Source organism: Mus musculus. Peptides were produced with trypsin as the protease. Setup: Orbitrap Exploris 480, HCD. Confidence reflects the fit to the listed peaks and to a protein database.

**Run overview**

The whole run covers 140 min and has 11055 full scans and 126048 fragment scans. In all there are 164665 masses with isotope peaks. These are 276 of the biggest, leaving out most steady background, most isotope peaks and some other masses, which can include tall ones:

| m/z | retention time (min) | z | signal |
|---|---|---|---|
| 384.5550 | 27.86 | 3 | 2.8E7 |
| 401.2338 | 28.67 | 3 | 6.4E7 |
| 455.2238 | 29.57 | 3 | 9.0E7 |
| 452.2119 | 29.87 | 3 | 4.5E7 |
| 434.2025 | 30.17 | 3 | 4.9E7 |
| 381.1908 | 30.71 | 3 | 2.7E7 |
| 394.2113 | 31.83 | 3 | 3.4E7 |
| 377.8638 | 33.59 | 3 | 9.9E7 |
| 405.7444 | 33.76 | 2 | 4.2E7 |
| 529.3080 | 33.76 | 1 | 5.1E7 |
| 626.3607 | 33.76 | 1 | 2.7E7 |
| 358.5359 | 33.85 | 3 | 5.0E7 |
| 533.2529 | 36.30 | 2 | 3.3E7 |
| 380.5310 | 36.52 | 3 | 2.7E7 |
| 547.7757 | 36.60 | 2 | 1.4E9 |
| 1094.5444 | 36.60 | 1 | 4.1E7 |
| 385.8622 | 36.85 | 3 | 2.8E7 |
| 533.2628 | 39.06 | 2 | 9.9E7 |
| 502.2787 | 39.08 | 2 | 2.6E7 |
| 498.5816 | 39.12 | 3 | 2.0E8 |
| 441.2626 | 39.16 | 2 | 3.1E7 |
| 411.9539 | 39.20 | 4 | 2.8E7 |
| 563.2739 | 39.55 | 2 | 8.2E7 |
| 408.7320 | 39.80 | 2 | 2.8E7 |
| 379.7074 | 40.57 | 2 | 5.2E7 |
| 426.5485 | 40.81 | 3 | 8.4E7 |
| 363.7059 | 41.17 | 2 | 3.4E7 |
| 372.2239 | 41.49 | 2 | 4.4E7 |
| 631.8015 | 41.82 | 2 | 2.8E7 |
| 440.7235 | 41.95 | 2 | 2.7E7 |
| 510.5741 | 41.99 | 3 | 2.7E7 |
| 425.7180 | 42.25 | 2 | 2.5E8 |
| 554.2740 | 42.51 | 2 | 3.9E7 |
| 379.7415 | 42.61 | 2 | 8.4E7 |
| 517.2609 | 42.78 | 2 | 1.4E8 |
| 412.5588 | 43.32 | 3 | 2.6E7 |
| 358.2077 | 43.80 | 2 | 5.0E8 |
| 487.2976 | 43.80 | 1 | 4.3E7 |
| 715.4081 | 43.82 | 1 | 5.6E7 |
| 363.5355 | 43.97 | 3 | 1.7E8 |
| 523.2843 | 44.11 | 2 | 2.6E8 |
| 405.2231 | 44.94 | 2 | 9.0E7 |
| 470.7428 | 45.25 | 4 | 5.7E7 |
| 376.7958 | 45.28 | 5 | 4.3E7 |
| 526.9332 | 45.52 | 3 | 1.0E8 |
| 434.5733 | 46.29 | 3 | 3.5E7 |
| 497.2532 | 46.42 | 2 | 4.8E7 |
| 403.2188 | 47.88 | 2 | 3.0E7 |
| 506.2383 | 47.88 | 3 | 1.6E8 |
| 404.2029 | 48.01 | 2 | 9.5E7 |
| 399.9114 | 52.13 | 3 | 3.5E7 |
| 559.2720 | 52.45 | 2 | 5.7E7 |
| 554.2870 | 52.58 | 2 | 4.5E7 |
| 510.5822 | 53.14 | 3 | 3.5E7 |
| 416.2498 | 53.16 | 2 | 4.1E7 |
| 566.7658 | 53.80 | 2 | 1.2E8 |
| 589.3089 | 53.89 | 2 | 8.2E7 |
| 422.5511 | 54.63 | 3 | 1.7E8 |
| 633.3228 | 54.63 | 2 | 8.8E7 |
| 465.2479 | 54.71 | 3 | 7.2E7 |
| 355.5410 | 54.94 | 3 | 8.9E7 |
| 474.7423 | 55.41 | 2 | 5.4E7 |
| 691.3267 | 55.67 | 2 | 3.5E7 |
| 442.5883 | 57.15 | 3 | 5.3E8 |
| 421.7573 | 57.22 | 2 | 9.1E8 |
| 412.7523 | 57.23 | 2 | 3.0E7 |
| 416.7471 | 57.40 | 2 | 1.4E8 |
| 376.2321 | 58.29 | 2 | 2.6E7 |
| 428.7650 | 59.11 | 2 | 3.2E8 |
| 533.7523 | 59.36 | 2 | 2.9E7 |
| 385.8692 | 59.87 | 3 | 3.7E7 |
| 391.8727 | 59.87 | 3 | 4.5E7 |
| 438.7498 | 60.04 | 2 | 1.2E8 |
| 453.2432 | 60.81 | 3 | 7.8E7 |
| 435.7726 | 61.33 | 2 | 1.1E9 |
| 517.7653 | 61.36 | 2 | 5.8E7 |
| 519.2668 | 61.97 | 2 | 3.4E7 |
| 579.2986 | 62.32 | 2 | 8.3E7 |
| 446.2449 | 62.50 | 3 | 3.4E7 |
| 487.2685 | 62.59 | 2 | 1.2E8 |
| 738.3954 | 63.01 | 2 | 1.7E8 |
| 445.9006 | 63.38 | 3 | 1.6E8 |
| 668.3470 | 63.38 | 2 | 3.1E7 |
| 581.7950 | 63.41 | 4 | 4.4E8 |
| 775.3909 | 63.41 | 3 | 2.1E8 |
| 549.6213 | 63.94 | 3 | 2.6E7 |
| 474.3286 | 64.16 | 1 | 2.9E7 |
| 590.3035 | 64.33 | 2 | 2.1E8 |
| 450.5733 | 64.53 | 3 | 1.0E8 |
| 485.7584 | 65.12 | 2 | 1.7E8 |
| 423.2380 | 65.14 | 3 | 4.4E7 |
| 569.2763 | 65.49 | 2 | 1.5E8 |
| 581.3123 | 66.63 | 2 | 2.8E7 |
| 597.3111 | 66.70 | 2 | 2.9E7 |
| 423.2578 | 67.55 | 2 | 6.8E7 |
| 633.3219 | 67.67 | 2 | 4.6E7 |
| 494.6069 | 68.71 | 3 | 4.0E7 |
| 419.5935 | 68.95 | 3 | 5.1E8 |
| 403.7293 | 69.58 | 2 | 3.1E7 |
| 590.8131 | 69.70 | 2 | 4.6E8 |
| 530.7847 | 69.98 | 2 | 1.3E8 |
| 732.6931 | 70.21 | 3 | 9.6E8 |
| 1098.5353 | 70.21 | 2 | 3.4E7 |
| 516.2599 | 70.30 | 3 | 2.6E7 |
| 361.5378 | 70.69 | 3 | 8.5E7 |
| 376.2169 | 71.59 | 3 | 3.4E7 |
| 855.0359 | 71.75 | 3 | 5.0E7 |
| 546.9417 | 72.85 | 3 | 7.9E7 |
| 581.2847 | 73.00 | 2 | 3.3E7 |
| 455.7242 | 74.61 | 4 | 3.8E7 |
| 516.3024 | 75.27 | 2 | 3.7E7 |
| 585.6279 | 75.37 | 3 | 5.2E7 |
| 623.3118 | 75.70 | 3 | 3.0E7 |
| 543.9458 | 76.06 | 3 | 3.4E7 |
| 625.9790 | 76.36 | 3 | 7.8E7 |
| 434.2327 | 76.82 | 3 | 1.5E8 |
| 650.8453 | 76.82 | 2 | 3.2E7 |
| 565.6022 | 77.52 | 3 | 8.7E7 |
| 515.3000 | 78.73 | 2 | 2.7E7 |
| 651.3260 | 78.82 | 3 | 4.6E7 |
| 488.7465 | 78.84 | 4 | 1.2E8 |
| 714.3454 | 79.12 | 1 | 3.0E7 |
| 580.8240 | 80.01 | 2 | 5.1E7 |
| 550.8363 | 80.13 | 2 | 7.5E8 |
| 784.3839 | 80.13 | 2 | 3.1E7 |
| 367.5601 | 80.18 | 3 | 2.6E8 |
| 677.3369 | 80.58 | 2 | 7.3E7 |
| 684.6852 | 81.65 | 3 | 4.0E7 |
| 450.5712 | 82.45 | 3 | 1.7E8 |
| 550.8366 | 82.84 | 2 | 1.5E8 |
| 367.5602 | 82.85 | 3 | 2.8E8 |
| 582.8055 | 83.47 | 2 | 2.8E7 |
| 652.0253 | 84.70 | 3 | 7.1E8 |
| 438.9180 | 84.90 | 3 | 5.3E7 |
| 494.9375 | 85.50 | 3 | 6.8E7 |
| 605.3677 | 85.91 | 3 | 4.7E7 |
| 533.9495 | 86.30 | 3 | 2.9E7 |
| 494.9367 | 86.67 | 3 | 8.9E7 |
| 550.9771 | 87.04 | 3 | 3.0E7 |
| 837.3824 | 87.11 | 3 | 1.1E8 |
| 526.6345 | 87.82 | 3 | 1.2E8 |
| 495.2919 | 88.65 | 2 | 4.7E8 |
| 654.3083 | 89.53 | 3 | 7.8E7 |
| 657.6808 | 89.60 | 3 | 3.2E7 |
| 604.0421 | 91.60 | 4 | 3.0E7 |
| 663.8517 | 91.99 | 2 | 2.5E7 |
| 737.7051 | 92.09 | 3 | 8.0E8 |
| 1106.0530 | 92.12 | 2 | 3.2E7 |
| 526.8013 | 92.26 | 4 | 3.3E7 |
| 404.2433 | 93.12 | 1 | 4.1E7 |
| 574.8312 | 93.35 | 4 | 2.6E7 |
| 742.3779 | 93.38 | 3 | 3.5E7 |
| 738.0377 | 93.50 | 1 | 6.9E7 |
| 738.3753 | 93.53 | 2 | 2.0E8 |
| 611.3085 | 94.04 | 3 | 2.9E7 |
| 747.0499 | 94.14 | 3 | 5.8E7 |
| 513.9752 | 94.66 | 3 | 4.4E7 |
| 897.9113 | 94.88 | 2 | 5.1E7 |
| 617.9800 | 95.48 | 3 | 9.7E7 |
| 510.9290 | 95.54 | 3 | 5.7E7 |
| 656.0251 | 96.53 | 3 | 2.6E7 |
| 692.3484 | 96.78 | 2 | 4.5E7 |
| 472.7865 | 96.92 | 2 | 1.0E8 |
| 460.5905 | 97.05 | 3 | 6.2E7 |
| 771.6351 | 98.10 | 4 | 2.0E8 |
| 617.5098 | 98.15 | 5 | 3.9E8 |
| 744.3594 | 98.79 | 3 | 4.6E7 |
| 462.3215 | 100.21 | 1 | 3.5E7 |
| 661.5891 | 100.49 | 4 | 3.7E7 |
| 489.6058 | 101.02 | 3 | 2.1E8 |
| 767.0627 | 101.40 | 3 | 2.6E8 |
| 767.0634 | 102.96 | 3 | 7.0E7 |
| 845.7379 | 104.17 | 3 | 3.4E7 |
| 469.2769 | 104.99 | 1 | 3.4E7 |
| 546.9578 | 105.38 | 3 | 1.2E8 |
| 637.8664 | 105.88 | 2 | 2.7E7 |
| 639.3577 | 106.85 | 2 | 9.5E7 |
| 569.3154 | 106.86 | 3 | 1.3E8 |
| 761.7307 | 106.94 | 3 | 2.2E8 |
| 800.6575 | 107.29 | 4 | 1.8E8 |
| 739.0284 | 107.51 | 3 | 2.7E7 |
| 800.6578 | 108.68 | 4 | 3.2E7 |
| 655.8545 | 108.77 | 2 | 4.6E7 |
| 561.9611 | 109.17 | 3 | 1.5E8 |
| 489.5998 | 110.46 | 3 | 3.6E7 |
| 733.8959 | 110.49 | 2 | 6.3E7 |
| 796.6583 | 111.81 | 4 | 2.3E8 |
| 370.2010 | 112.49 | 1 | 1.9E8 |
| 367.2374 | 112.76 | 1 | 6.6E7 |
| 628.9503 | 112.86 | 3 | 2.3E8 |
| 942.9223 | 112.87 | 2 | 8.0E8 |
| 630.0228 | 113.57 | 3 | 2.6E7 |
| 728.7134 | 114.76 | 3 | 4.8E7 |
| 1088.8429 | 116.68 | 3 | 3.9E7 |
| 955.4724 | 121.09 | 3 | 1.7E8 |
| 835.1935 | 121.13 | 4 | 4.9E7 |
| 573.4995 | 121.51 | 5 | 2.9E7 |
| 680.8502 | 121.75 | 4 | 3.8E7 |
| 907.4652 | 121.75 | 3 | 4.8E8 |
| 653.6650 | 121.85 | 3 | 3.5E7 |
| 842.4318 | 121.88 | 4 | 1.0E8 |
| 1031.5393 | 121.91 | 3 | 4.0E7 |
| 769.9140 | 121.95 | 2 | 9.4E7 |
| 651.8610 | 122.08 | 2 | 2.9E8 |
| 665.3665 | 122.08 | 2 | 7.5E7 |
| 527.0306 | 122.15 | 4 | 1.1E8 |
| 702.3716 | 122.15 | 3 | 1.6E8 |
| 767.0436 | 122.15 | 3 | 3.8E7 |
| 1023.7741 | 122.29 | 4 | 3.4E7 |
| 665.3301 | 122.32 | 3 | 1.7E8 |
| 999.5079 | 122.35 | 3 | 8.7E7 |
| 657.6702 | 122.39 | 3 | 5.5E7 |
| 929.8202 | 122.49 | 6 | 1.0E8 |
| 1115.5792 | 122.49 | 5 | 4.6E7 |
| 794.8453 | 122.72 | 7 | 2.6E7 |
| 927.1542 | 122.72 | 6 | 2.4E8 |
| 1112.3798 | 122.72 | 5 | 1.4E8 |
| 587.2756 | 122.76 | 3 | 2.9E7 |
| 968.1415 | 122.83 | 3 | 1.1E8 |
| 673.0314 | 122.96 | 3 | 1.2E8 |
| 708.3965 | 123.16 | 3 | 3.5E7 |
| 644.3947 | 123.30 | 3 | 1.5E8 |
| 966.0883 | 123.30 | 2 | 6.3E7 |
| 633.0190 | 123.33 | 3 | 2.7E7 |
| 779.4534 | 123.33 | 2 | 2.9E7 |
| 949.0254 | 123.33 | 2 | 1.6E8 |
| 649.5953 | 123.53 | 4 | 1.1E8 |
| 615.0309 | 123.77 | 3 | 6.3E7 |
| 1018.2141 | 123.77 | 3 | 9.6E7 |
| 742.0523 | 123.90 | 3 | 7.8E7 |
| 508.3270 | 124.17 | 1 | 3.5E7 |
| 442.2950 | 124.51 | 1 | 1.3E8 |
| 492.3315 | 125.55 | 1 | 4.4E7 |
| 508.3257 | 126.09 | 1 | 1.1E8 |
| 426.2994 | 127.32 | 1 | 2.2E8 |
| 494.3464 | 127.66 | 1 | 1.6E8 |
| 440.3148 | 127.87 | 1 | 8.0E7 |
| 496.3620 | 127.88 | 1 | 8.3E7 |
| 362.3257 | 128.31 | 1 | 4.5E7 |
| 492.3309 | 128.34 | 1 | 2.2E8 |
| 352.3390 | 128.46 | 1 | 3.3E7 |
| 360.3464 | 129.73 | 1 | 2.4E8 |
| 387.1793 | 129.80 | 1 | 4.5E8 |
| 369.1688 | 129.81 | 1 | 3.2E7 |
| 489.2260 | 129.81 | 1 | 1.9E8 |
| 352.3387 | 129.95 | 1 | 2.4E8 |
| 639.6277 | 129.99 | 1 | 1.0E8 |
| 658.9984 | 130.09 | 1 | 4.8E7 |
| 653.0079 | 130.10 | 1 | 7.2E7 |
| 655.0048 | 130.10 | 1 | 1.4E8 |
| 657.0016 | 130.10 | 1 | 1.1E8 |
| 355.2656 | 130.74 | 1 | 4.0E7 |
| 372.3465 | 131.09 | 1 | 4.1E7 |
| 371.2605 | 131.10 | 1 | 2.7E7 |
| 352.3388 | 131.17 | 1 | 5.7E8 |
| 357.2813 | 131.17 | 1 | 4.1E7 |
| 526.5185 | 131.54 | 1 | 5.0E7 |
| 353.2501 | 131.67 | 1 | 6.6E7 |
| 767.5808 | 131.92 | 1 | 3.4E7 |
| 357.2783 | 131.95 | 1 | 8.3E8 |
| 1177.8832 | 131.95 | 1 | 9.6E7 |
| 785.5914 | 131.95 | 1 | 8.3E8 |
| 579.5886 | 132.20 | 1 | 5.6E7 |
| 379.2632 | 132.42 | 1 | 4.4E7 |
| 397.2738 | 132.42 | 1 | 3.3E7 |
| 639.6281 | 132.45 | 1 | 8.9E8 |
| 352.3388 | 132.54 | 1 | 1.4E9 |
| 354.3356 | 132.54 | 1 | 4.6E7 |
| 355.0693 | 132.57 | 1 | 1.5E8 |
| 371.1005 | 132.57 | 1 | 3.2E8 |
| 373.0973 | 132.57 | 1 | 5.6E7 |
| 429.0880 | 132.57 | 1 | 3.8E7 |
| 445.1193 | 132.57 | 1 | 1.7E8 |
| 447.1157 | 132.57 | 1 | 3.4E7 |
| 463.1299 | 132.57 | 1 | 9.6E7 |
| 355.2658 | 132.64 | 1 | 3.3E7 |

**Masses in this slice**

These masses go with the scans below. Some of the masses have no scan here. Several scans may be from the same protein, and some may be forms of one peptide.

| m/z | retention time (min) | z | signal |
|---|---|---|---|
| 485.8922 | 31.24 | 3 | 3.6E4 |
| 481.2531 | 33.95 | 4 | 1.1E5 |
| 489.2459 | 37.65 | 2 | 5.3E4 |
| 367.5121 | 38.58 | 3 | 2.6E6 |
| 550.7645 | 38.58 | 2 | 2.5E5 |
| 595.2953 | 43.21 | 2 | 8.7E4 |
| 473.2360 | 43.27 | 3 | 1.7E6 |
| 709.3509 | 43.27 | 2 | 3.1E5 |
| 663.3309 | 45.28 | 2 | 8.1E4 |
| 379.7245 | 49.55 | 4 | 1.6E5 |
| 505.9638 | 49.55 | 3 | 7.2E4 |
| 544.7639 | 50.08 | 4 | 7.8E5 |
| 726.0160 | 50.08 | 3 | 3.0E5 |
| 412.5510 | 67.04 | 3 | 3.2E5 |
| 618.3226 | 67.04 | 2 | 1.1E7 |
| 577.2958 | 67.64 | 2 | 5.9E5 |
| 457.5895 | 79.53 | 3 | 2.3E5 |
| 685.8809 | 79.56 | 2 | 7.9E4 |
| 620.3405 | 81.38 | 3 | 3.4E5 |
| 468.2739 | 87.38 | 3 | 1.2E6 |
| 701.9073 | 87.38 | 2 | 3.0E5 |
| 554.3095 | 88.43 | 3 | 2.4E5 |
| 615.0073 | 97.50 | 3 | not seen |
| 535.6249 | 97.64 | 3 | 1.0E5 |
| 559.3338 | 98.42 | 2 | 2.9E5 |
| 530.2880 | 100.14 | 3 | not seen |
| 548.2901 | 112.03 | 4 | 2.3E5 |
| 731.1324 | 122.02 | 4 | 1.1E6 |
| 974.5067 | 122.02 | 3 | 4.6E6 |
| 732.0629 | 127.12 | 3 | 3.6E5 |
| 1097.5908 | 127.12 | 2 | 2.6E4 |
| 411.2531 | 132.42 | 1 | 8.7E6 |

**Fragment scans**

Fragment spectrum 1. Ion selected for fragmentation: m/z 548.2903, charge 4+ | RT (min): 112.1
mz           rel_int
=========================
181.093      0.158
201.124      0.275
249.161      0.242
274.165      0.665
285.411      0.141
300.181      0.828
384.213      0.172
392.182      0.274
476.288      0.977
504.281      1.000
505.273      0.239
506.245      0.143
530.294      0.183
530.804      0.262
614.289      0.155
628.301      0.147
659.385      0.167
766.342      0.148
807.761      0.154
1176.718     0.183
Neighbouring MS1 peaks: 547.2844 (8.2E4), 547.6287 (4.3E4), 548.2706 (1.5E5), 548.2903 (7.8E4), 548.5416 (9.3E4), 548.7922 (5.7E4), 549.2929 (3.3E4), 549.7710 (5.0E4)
Interpreted peaks: 659.385 [y5+]; 530.294 [y9++]; 392.182 [b3+]; 505.273 [b4+]; 249.161 [a2+]
First choice: LYDIEQQQITDALENIRK
Posterior probability: 60%

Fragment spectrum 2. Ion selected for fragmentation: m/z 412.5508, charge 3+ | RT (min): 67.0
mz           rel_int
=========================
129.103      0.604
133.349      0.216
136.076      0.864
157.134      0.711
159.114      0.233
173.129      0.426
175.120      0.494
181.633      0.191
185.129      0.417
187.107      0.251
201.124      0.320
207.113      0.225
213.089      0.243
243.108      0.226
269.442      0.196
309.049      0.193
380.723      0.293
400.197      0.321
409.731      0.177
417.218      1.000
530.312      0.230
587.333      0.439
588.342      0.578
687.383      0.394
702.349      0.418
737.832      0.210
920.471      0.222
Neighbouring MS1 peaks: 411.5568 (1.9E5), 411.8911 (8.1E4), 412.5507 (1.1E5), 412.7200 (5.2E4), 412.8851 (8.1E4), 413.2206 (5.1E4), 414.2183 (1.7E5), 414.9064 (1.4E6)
Interpreted peaks: 175.120 [y1+]; 417.218 [y3+]; 530.312 [y4+]; 587.333 [y5+]; 702.349 [y6+]; 185.129 [b2+]; 400.197 [y3-NH3+]; 157.134 [a2+]; 159.114 [VS-CO internal]; 187.107 [VS internal]; 243.108 [NQ internal]; 136.076 [Imm-Y]
First choice: ALVSYDGLNQR
Posterior probability: 99%

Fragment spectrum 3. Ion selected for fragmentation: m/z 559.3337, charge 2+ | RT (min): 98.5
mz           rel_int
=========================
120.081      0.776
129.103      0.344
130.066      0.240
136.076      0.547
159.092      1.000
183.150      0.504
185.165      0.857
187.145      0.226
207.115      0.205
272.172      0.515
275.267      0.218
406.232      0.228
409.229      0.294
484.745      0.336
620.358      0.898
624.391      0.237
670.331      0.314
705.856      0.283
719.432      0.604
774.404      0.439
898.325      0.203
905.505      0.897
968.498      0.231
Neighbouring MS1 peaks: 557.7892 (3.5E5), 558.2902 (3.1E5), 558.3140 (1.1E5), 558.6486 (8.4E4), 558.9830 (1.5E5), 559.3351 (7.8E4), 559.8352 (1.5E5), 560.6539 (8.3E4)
Interpreted peaks: 406.232 [y4+]; 620.358 [y6+]; 719.432 [y7+]; 905.505 [y8+]; 129.103 [y1-H2O+]; 185.165 [a2+]; 159.092 [Imm-W]
First choice: VLWVTLTGTK
Posterior probability: 90%

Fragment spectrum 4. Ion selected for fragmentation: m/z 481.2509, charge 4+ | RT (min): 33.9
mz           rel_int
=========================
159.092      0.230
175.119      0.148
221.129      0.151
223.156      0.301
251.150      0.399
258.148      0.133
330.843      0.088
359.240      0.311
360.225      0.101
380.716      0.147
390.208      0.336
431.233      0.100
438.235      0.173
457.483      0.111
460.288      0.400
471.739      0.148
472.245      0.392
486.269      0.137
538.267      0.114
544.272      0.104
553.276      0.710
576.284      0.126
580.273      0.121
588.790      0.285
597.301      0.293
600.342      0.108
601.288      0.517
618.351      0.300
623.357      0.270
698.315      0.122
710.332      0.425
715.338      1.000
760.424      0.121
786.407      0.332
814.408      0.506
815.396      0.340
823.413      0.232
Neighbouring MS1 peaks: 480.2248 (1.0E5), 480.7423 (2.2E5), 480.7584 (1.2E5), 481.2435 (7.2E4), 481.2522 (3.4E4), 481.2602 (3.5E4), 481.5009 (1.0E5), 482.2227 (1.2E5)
Interpreted peaks: 175.119 [y1+]; 359.240 [y3+]; 460.288 [y4+]; 618.351 [y6+]; 623.357 [b6+]; 760.424 [b7+]; 380.716 [b7++]; 431.233 [b8++]; 330.843 [b9+++]; 553.276 [b10++]; 588.790 [b11++]; 600.342 [y6-H2O+]; 544.272 [b10-H2O++]; 580.273 [b11-NH3++]
First choice: AQRPVAHTEDAQGTTALR
Posterior probability: 99%

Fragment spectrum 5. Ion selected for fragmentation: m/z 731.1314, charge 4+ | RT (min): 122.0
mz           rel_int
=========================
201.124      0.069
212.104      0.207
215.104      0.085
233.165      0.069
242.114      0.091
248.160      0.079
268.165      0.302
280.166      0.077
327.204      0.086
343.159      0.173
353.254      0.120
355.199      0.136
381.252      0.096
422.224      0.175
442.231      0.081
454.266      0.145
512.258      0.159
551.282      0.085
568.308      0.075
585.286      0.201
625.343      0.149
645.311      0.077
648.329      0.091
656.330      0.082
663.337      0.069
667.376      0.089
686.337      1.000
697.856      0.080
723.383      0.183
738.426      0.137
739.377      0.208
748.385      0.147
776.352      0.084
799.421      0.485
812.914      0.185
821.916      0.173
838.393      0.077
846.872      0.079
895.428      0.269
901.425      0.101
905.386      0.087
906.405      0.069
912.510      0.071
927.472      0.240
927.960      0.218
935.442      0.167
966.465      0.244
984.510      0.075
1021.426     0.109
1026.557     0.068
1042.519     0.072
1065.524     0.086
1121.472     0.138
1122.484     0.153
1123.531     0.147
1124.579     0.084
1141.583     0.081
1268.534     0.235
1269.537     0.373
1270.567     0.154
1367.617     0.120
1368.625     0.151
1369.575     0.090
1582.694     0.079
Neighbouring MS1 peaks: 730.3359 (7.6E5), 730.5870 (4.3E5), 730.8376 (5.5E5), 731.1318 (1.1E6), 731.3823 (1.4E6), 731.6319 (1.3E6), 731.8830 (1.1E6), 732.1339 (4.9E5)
Interpreted peaks: 248.160 [y2+]; 422.224 [y4+]; 585.286 [y5+]; 686.337 [y6+]; 799.421 [y7+]; 912.510 [y8+]; 1026.557 [y9+]; 242.114 [PGS internal]; 327.204 [IVN internal]; 355.199 [PGSI internal]; 454.266 [PGSIV internal]; 568.308 [PGSIVN internal]
First choice: GVPGSIVNVSSM[Oxidation]VAHVTFPNLITYSSTK
Posterior probability: 90%

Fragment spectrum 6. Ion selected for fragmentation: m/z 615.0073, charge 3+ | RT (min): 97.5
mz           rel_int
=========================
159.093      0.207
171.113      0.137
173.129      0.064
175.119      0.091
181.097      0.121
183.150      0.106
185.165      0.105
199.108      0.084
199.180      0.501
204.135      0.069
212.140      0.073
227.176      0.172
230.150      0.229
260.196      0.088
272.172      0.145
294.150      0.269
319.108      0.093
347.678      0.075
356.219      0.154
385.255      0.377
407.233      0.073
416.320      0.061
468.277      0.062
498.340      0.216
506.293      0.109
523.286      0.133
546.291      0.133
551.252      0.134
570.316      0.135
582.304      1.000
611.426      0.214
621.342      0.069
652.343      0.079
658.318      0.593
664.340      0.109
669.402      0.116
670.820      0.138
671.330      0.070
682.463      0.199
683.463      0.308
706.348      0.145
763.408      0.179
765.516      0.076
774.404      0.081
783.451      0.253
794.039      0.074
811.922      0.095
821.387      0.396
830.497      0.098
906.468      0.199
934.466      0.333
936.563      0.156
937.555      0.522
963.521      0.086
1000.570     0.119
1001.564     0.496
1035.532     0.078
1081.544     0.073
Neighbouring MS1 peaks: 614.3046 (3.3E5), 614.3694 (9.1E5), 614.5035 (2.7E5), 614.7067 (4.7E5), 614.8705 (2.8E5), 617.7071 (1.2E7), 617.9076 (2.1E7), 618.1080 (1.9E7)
Interpreted peaks: 204.135 [y2+]; 551.252 [y5+]; 664.340 [y6+]; 763.408 [y7+]; 963.521 [y9+]; 669.402 [b6+]; 783.451 [b7+]; 811.922 [b15-NH3++]
First choice: IRVNSVNPTVVLTDMGK
Posterior probability: 90%
Probable second peptide in the scan: LIGNM[Oxidation]ALLPLR (2+, m/z 613.87): 175.119 [y1+]; 227.176 [b2+]; 385.255 [y3+]; 498.340 [y4+]; 611.426 [y5+]; 682.463 [y6+]; 1000.570 [y9+]

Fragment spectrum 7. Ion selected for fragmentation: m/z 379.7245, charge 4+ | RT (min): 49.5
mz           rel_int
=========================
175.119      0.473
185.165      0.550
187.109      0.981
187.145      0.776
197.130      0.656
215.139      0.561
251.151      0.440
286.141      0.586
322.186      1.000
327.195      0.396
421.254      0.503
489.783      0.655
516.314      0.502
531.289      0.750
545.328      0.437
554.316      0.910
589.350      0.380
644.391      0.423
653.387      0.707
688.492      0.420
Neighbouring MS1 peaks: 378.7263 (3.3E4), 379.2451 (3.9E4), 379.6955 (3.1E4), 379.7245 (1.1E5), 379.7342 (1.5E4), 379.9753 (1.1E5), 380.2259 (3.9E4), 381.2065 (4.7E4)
Interpreted peaks: 554.316 [y4+]; 653.387 [y5+]; 327.195 [y5++]; 251.151 [b2+]; 322.186 [b3+]; 421.254 [b4+]; 489.783 [y8-H2O++]; 589.350 [y10-NH3++]; 187.145 [TL-CO internal]; 197.130 [TL-H2O internal]; 215.139 [TL internal]
First choice: LHAVVETLVNHRK
Posterior probability: 90%

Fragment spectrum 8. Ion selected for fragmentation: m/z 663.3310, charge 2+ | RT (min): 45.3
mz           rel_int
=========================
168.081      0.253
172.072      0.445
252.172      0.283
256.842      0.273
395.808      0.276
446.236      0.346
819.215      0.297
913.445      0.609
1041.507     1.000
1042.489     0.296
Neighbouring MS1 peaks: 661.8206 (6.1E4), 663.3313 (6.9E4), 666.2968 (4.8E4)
Interpreted peaks: 1041.507 [y11+]; 172.072 [b3+]
First choice: GGGLGQGVQGDAGPR
Posterior probability: 60%

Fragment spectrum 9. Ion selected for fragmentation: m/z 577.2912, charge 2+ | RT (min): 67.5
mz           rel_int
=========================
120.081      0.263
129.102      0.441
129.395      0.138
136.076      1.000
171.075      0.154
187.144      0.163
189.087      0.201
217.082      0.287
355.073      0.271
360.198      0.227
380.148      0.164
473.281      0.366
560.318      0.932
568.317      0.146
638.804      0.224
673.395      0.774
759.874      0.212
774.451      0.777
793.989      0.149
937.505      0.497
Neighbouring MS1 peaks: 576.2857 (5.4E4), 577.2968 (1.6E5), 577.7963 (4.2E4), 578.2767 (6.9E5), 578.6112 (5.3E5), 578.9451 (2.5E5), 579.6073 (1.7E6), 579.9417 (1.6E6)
Interpreted peaks: 774.451 [y6+]; 937.505 [y7+]; 217.082 [b2+]; 380.148 [b3+]; 129.102 [y1-H2O+]; 189.087 [a2+]; 136.076 [Imm-Y]
First choice: [Acetyl]-SSYQKELEK
Posterior probability: 75%

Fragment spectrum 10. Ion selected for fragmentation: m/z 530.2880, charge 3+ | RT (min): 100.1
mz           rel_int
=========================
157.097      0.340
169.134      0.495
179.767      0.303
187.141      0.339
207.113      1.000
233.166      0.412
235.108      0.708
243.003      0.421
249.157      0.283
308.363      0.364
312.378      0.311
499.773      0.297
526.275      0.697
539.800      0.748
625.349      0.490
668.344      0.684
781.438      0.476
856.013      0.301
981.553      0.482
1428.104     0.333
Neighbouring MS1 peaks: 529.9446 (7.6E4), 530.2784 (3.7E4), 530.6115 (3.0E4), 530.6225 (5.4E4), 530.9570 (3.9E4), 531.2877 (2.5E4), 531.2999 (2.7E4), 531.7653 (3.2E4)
Interpreted peaks: 668.344 [y5+]; 781.438 [y6+]; 981.553 [y8+]; 539.800 [y9++]; 235.108 [b2+]; 207.113 [a2+]
First choice: SFIYPSLLQVHER
Posterior probability: 90%

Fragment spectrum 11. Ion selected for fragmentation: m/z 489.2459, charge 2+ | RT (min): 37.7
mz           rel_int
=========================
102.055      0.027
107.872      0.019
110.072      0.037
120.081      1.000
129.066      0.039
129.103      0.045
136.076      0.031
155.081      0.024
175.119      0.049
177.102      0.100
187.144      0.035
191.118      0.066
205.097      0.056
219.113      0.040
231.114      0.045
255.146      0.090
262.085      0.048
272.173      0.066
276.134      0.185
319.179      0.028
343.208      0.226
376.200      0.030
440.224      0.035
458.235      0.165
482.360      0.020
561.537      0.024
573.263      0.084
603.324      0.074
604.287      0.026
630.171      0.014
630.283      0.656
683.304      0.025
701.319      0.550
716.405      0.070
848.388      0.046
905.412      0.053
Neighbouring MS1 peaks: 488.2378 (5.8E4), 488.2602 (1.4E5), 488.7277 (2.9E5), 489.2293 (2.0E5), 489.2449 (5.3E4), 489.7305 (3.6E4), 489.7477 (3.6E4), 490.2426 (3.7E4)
Interpreted peaks: 175.119 [y1+]; 376.200 [y3+]; 603.324 [y5+]; 716.405 [y6+]; 262.085 [b2+]
First choice: NM[Oxidation]ININSR
Posterior probability: 55%

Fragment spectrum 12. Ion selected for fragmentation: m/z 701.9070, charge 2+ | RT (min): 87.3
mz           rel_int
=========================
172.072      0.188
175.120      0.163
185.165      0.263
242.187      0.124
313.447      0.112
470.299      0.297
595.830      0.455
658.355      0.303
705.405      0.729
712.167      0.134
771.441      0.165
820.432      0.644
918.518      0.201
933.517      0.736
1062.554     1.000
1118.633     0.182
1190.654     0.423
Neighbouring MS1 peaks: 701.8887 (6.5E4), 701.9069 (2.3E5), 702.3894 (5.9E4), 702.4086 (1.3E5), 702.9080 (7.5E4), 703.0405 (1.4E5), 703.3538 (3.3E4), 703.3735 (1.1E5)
Interpreted peaks: 175.120 [y1+]; 705.405 [y6+]; 820.432 [y7+]; 933.517 [y8+]; 1062.554 [y9+]; 1190.654 [y10+]; 595.830 [y10++]; 470.299 [b4+]; 185.165 [a2+]; 242.187 [LK internal]
First choice: VLKEIDGFVLNR
Posterior probability: 99%

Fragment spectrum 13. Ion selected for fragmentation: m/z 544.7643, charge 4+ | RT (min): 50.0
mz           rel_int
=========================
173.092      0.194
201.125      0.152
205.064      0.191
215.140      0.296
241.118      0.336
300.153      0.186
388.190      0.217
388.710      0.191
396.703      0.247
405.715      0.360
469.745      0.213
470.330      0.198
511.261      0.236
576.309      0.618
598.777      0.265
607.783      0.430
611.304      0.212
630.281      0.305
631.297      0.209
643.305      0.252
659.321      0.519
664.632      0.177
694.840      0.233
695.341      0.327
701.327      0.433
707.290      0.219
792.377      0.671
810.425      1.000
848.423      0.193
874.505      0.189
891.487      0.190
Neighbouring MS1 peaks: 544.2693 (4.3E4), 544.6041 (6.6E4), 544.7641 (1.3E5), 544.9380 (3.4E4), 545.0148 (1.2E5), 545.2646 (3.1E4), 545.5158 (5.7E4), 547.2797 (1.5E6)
Interpreted peaks: 576.309 [y6+]; 810.425 [y8+]; 405.715 [y8++]; 469.745 [y10++]; 607.783 [y12++]; 643.305 [y13++]; 792.377 [b6+]; 396.703 [y8-H2O++]; 598.777 [y12-H2O++]; 611.304 [y13-CH4SO++]; 205.064 [M[Oxidation]G internal]; 300.153 [EVA internal]
First choice: IKEEYEVAEM[Oxidation]GAPHGSASVR
Posterior probability: 90%

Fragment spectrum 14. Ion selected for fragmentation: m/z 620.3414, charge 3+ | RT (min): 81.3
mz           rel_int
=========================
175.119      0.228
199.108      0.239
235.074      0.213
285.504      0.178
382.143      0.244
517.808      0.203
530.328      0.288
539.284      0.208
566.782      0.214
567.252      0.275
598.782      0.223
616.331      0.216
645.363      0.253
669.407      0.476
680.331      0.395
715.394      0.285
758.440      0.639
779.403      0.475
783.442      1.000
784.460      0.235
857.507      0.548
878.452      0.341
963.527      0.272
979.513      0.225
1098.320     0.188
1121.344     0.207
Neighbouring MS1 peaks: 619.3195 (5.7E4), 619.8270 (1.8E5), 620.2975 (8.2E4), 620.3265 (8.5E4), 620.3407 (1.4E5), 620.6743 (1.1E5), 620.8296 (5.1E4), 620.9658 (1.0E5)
Relative to scan 6, the neutral mass is about 16.00 Da heavier. Recurring here: that scan's b6+ and b7+. Shifted by that mass: scan 6's y5+ to 567.252, y6+ to 680.331, y7+ to 779.403, y9+ to 979.513.
Interpreted peaks: 567.252 [y5+]; 680.331 [y6+]; 779.403 [y7+]; 878.452 [y8+]; 979.513 [y9+]; 669.407 [b6+]; 783.442 [b7+]; 616.331 [y6-CH4SO+]; 963.527 [b9-H2O+]; 199.108 [PT internal]
First choice: IRVNSVNPTVVLTDM[Oxidation]GK
Posterior probability: 90%

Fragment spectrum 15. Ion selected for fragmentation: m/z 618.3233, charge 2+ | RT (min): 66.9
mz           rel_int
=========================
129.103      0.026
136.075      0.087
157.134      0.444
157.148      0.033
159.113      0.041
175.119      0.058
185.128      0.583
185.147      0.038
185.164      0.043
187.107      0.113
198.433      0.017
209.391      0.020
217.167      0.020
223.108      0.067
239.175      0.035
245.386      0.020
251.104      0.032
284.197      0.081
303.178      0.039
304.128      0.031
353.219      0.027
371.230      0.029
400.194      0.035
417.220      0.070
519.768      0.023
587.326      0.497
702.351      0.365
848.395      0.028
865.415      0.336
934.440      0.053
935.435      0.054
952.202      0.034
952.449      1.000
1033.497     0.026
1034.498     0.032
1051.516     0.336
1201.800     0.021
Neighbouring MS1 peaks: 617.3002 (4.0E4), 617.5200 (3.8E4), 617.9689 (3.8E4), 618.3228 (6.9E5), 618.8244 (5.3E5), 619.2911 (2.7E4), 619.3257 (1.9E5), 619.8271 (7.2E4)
The same neutral mass as scan 2, in a different charge state and at about the same time. Recurring here: scan 2's b2+, y1+, y3+, y5+ and y6+.
Interpreted peaks: 175.119 [y1+]; 303.178 [y2+]; 417.220 [y3+]; 587.326 [y5+]; 702.351 [y6+]; 865.415 [y7+]; 952.449 [y8+]; 1051.516 [y9+]; 185.128 [b2+]; 284.197 [b3+]; 371.230 [b4+]; 400.194 [y3-NH3+]; 848.395 [y7-NH3+]; 934.440 [y8-H2O+]; 1033.497 [y9-H2O+]; 1034.498 [y9-NH3+]; 353.219 [b4-H2O+]; 157.134 [a2+]; 159.113 [VS-CO internal]; 187.107 [VS internal]; 223.108 [SY-CO internal]; 251.104 [SY internal]; 136.075 [Imm-Y]
First choice: ALVSYDGLNQR
Posterior probability: 99%

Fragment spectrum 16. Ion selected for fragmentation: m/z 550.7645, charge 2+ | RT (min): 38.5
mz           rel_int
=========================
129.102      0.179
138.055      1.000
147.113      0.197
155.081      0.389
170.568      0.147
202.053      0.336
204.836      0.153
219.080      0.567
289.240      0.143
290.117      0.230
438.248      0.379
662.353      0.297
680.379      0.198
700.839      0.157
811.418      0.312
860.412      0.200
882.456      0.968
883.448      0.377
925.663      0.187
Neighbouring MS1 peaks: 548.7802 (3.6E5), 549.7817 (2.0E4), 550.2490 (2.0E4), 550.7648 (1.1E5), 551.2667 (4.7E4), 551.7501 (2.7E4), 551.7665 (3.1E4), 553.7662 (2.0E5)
Interpreted peaks: 147.113 [y1+]; 438.248 [y4+]; 680.379 [y6+]; 811.418 [y7+]; 882.456 [y8+]; 219.080 [b2+]; 290.117 [b3+]; 129.102 [y1-H2O+]; 155.081 [b2-CH4SO+]
First choice: AM[Oxidation]AMELGPHK
Posterior probability: 99%

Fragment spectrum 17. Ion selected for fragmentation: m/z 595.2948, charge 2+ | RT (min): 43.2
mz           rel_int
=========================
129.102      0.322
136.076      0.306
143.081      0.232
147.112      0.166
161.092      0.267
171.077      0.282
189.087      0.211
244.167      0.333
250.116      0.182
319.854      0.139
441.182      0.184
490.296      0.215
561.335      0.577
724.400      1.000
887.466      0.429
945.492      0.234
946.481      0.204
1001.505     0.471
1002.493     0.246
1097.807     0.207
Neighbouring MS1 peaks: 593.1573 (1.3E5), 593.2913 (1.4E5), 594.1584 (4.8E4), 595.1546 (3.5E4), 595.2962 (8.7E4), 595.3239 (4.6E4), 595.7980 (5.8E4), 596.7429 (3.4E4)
Interpreted peaks: 147.112 [y1+]; 490.296 [y4+]; 561.335 [y5+]; 724.400 [y6+]; 887.466 [y7+]; 1001.505 [y8+]; 189.087 [b2+]; 129.102 [y1-H2O+]; 171.077 [b2-H2O+]; 161.092 [a2+]; 136.076 [Imm-Y]
First choice: STNYYASQKK
Posterior probability: 99%

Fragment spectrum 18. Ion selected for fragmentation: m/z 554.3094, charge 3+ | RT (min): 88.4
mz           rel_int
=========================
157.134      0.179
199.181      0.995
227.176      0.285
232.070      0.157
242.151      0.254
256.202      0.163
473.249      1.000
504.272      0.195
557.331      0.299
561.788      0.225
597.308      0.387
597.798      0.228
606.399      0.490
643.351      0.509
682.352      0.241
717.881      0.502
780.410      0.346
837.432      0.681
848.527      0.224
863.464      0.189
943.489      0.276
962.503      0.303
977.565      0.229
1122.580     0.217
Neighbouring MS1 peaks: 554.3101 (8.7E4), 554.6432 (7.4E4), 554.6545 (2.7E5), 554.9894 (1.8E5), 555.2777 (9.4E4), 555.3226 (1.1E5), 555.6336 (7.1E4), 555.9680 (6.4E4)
Interpreted peaks: 473.249 [y4+]; 643.351 [y6+]; 780.410 [y7+]; 837.432 [y8+]; 504.272 [y10++]; 1122.580 [y11+]; 561.788 [y11++]; 597.308 [y12++]; 682.352 [y14++]; 717.881 [y15++]; 227.176 [b2+]; 199.181 [a2+]; 242.151 [LAG internal]
First choice: LLAGLADGLGHAVPNSR
Posterior probability: 99%

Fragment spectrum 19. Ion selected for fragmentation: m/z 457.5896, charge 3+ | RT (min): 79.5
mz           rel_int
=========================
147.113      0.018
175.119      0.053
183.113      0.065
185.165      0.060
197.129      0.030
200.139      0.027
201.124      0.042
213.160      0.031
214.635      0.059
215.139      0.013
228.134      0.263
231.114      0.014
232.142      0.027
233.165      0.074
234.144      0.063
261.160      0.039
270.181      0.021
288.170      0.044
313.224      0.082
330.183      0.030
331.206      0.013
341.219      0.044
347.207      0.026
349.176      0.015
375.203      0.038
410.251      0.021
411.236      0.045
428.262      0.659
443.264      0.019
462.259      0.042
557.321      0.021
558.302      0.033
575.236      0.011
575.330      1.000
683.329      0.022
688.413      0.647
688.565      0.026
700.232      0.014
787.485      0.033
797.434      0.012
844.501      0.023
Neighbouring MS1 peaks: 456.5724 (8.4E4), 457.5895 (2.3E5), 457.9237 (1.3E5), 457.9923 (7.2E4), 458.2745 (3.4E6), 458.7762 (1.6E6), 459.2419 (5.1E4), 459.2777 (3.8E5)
Interpreted peaks: 147.113 [y1+]; 234.144 [y2+]; 349.176 [y3+]; 462.259 [y4+]; 575.330 [y5+]; 288.170 [y5++]; 688.413 [y6+]; 683.329 [b6+]; 557.321 [y5-H2O+]; 558.302 [y5-NH3+]; 201.124 [a2+]
First choice: DIKPDNLLLDSK
Posterior probability: 98%
Probable second peptide in the scan: AGVIFPVGR (2+, m/z 458.27): 175.119 [y1+]; 228.134 [b3+]; 331.206 [y3+]; 341.219 [b4+]; 428.262 [y4+]; 844.501 [y8+]

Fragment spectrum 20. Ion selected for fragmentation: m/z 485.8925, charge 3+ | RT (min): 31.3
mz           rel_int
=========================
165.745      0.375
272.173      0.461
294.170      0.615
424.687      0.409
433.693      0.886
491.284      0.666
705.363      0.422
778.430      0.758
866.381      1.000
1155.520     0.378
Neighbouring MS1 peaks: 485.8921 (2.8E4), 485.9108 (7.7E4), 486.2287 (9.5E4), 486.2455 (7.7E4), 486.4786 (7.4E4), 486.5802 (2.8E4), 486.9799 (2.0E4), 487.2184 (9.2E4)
Interpreted peaks: no assignments
First choice: not identified

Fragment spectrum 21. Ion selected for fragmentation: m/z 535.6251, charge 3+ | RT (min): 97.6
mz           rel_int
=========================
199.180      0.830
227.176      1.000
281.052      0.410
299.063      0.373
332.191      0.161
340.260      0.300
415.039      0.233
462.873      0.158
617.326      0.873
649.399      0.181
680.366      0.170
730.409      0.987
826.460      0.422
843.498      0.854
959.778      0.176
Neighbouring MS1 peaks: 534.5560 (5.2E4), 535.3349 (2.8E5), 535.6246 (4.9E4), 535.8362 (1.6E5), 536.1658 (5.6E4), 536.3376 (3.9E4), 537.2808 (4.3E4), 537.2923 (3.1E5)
Interpreted peaks: 227.176 [b2+]; 617.326 [b6+]; 730.409 [b7+]; 843.498 [b8+]; 199.180 [a2+]
First choice: LIFGDALLM[Oxidation]EPLEK
Posterior probability: 90%

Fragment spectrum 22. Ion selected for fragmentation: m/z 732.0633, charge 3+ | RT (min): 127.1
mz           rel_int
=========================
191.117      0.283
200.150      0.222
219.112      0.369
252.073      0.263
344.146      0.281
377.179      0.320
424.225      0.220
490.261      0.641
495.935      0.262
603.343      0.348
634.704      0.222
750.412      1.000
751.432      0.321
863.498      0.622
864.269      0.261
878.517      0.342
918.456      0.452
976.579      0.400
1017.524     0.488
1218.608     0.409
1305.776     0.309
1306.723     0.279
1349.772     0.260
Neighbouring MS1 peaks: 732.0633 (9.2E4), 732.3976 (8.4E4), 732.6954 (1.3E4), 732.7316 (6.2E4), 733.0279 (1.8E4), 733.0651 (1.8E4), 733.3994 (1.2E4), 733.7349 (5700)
Interpreted peaks: 377.179 [y3+]; 490.261 [y4+]; 603.343 [y5+]; 750.412 [y6+]; 863.498 [y7+]; 976.579 [y8+]; 918.456 [b8+]; 1017.524 [b9+]; 1218.608 [b11+]; 191.117 [FA-CO internal]; 219.112 [FA internal]; 344.146 [VED internal]
First choice: KFAEVEDVVNSILFLLSDR
Posterior probability: 90%

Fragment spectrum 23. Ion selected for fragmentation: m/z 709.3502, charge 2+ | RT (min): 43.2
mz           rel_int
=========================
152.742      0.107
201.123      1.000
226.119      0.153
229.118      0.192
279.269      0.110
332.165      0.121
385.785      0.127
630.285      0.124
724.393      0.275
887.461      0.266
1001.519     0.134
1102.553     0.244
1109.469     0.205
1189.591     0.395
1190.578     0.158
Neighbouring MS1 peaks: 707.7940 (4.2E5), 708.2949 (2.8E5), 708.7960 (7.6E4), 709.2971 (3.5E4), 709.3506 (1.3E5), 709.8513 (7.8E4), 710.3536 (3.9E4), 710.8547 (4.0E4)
Compared with scan 17, this peptide measures about 228.11 Da heavier. Shared peaks include that scan's y6+, y7+ and y8+.
Interpreted peaks: 724.393 [y6+]; 887.461 [y7+]; 1001.519 [y8+]; 1102.553 [y9+]; 1189.591 [y10+]; 229.118 [b2+]; 201.123 [a2+]
First choice: DISTNYYASQKK
Posterior probability: 90%

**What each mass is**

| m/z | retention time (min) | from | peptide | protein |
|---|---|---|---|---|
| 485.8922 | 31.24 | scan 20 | unknown | - |
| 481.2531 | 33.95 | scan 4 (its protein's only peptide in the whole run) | AQRPVAHTEDAQGTTALR | Ptpn18 (rests on one peptide) |
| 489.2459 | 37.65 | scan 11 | NM[Oxidation]ININSR (uncertain) | Rars1, if the peptide is right |
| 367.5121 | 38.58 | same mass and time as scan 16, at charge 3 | AM[Oxidation]AMELGPHK | Cbr2 |
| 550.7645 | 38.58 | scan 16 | AM[Oxidation]AMELGPHK | Cbr2 |
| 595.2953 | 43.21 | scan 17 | STNYYASQKK | Hsp90b1 |
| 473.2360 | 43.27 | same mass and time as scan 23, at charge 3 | DISTNYYASQKK | Hsp90b1 |
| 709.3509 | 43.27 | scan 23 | DISTNYYASQKK | Hsp90b1 |
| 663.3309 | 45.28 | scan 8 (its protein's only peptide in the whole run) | GGGLGQGVQGDAGPR (uncertain) | Yap1, if the peptide is right (rests on one peptide) |
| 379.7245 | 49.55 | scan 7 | LHAVVETLVNHRK | Snx1 |
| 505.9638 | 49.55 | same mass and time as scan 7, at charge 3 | LHAVVETLVNHRK | Snx1 |
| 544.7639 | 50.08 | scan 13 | IKEEYEVAEM[Oxidation]GAPHGSASVR | Ifitm3 |
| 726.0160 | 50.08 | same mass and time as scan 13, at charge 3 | IKEEYEVAEM[Oxidation]GAPHGSASVR | Ifitm3 |
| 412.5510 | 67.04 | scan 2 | ALVSYDGLNQR | Epdr1 |
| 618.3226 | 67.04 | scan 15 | ALVSYDGLNQR | Epdr1 |
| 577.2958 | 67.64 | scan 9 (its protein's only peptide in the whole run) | [Acetyl]-SSYQKELEK (uncertain) | Tmod4, if the peptide is right (rests on one peptide) |
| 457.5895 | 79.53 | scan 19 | DIKPDNLLLDSK | Stk38 |
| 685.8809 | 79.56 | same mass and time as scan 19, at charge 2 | DIKPDNLLLDSK | Stk38 |
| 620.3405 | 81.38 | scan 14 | IRVNSVNPTVVLTDM[Oxidation]GK | Cbr2 |
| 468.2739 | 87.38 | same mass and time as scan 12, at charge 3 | VLKEIDGFVLNR | Cryl1 |
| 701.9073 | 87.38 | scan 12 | VLKEIDGFVLNR | Cryl1 |
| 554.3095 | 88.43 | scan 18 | LLAGLADGLGHAVPNSR | Mrpl50 |
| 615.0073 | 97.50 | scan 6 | IRVNSVNPTVVLTDMGK | Cbr2 |
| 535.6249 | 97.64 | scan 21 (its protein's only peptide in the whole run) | LIFGDALLM[Oxidation]EPLEK | Plcb1 (rests on one peptide) |
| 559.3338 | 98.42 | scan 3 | VLWVTLTGTK | Hk3 |
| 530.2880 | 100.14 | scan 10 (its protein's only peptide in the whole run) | SFIYPSLLQVHER | Zfp869 (rests on one peptide) |
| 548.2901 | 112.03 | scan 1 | LYDIEQQQITDALENIRK (uncertain) | Cryl1, if the peptide is right |
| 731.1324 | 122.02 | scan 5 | GVPGSIVNVSSM[Oxidation]VAHVTFPNLITYSSTK | Cbr2 |
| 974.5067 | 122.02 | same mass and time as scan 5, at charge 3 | GVPGSIVNVSSM[Oxidation]VAHVTFPNLITYSSTK | Cbr2 |
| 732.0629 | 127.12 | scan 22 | KFAEVEDVVNSILFLLSDR | Cbr2 |
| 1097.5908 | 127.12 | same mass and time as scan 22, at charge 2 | KFAEVEDVVNSILFLLSDR | Cbr2 |
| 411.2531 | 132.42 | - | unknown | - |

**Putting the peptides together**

- Scans 5, 6, 14, 16 and 22: 4 peptides of Carbonyl reductase [NADPH] 2 (Cbr2, P08074). These scans cover residues 126-153, 162-188 and 208-226 of its 244 residues.
- Scans 17 and 23: 2 peptides of Endoplasmin (Hsp90b1, P08113). These scans cover residues 672-683 of its 802 residues.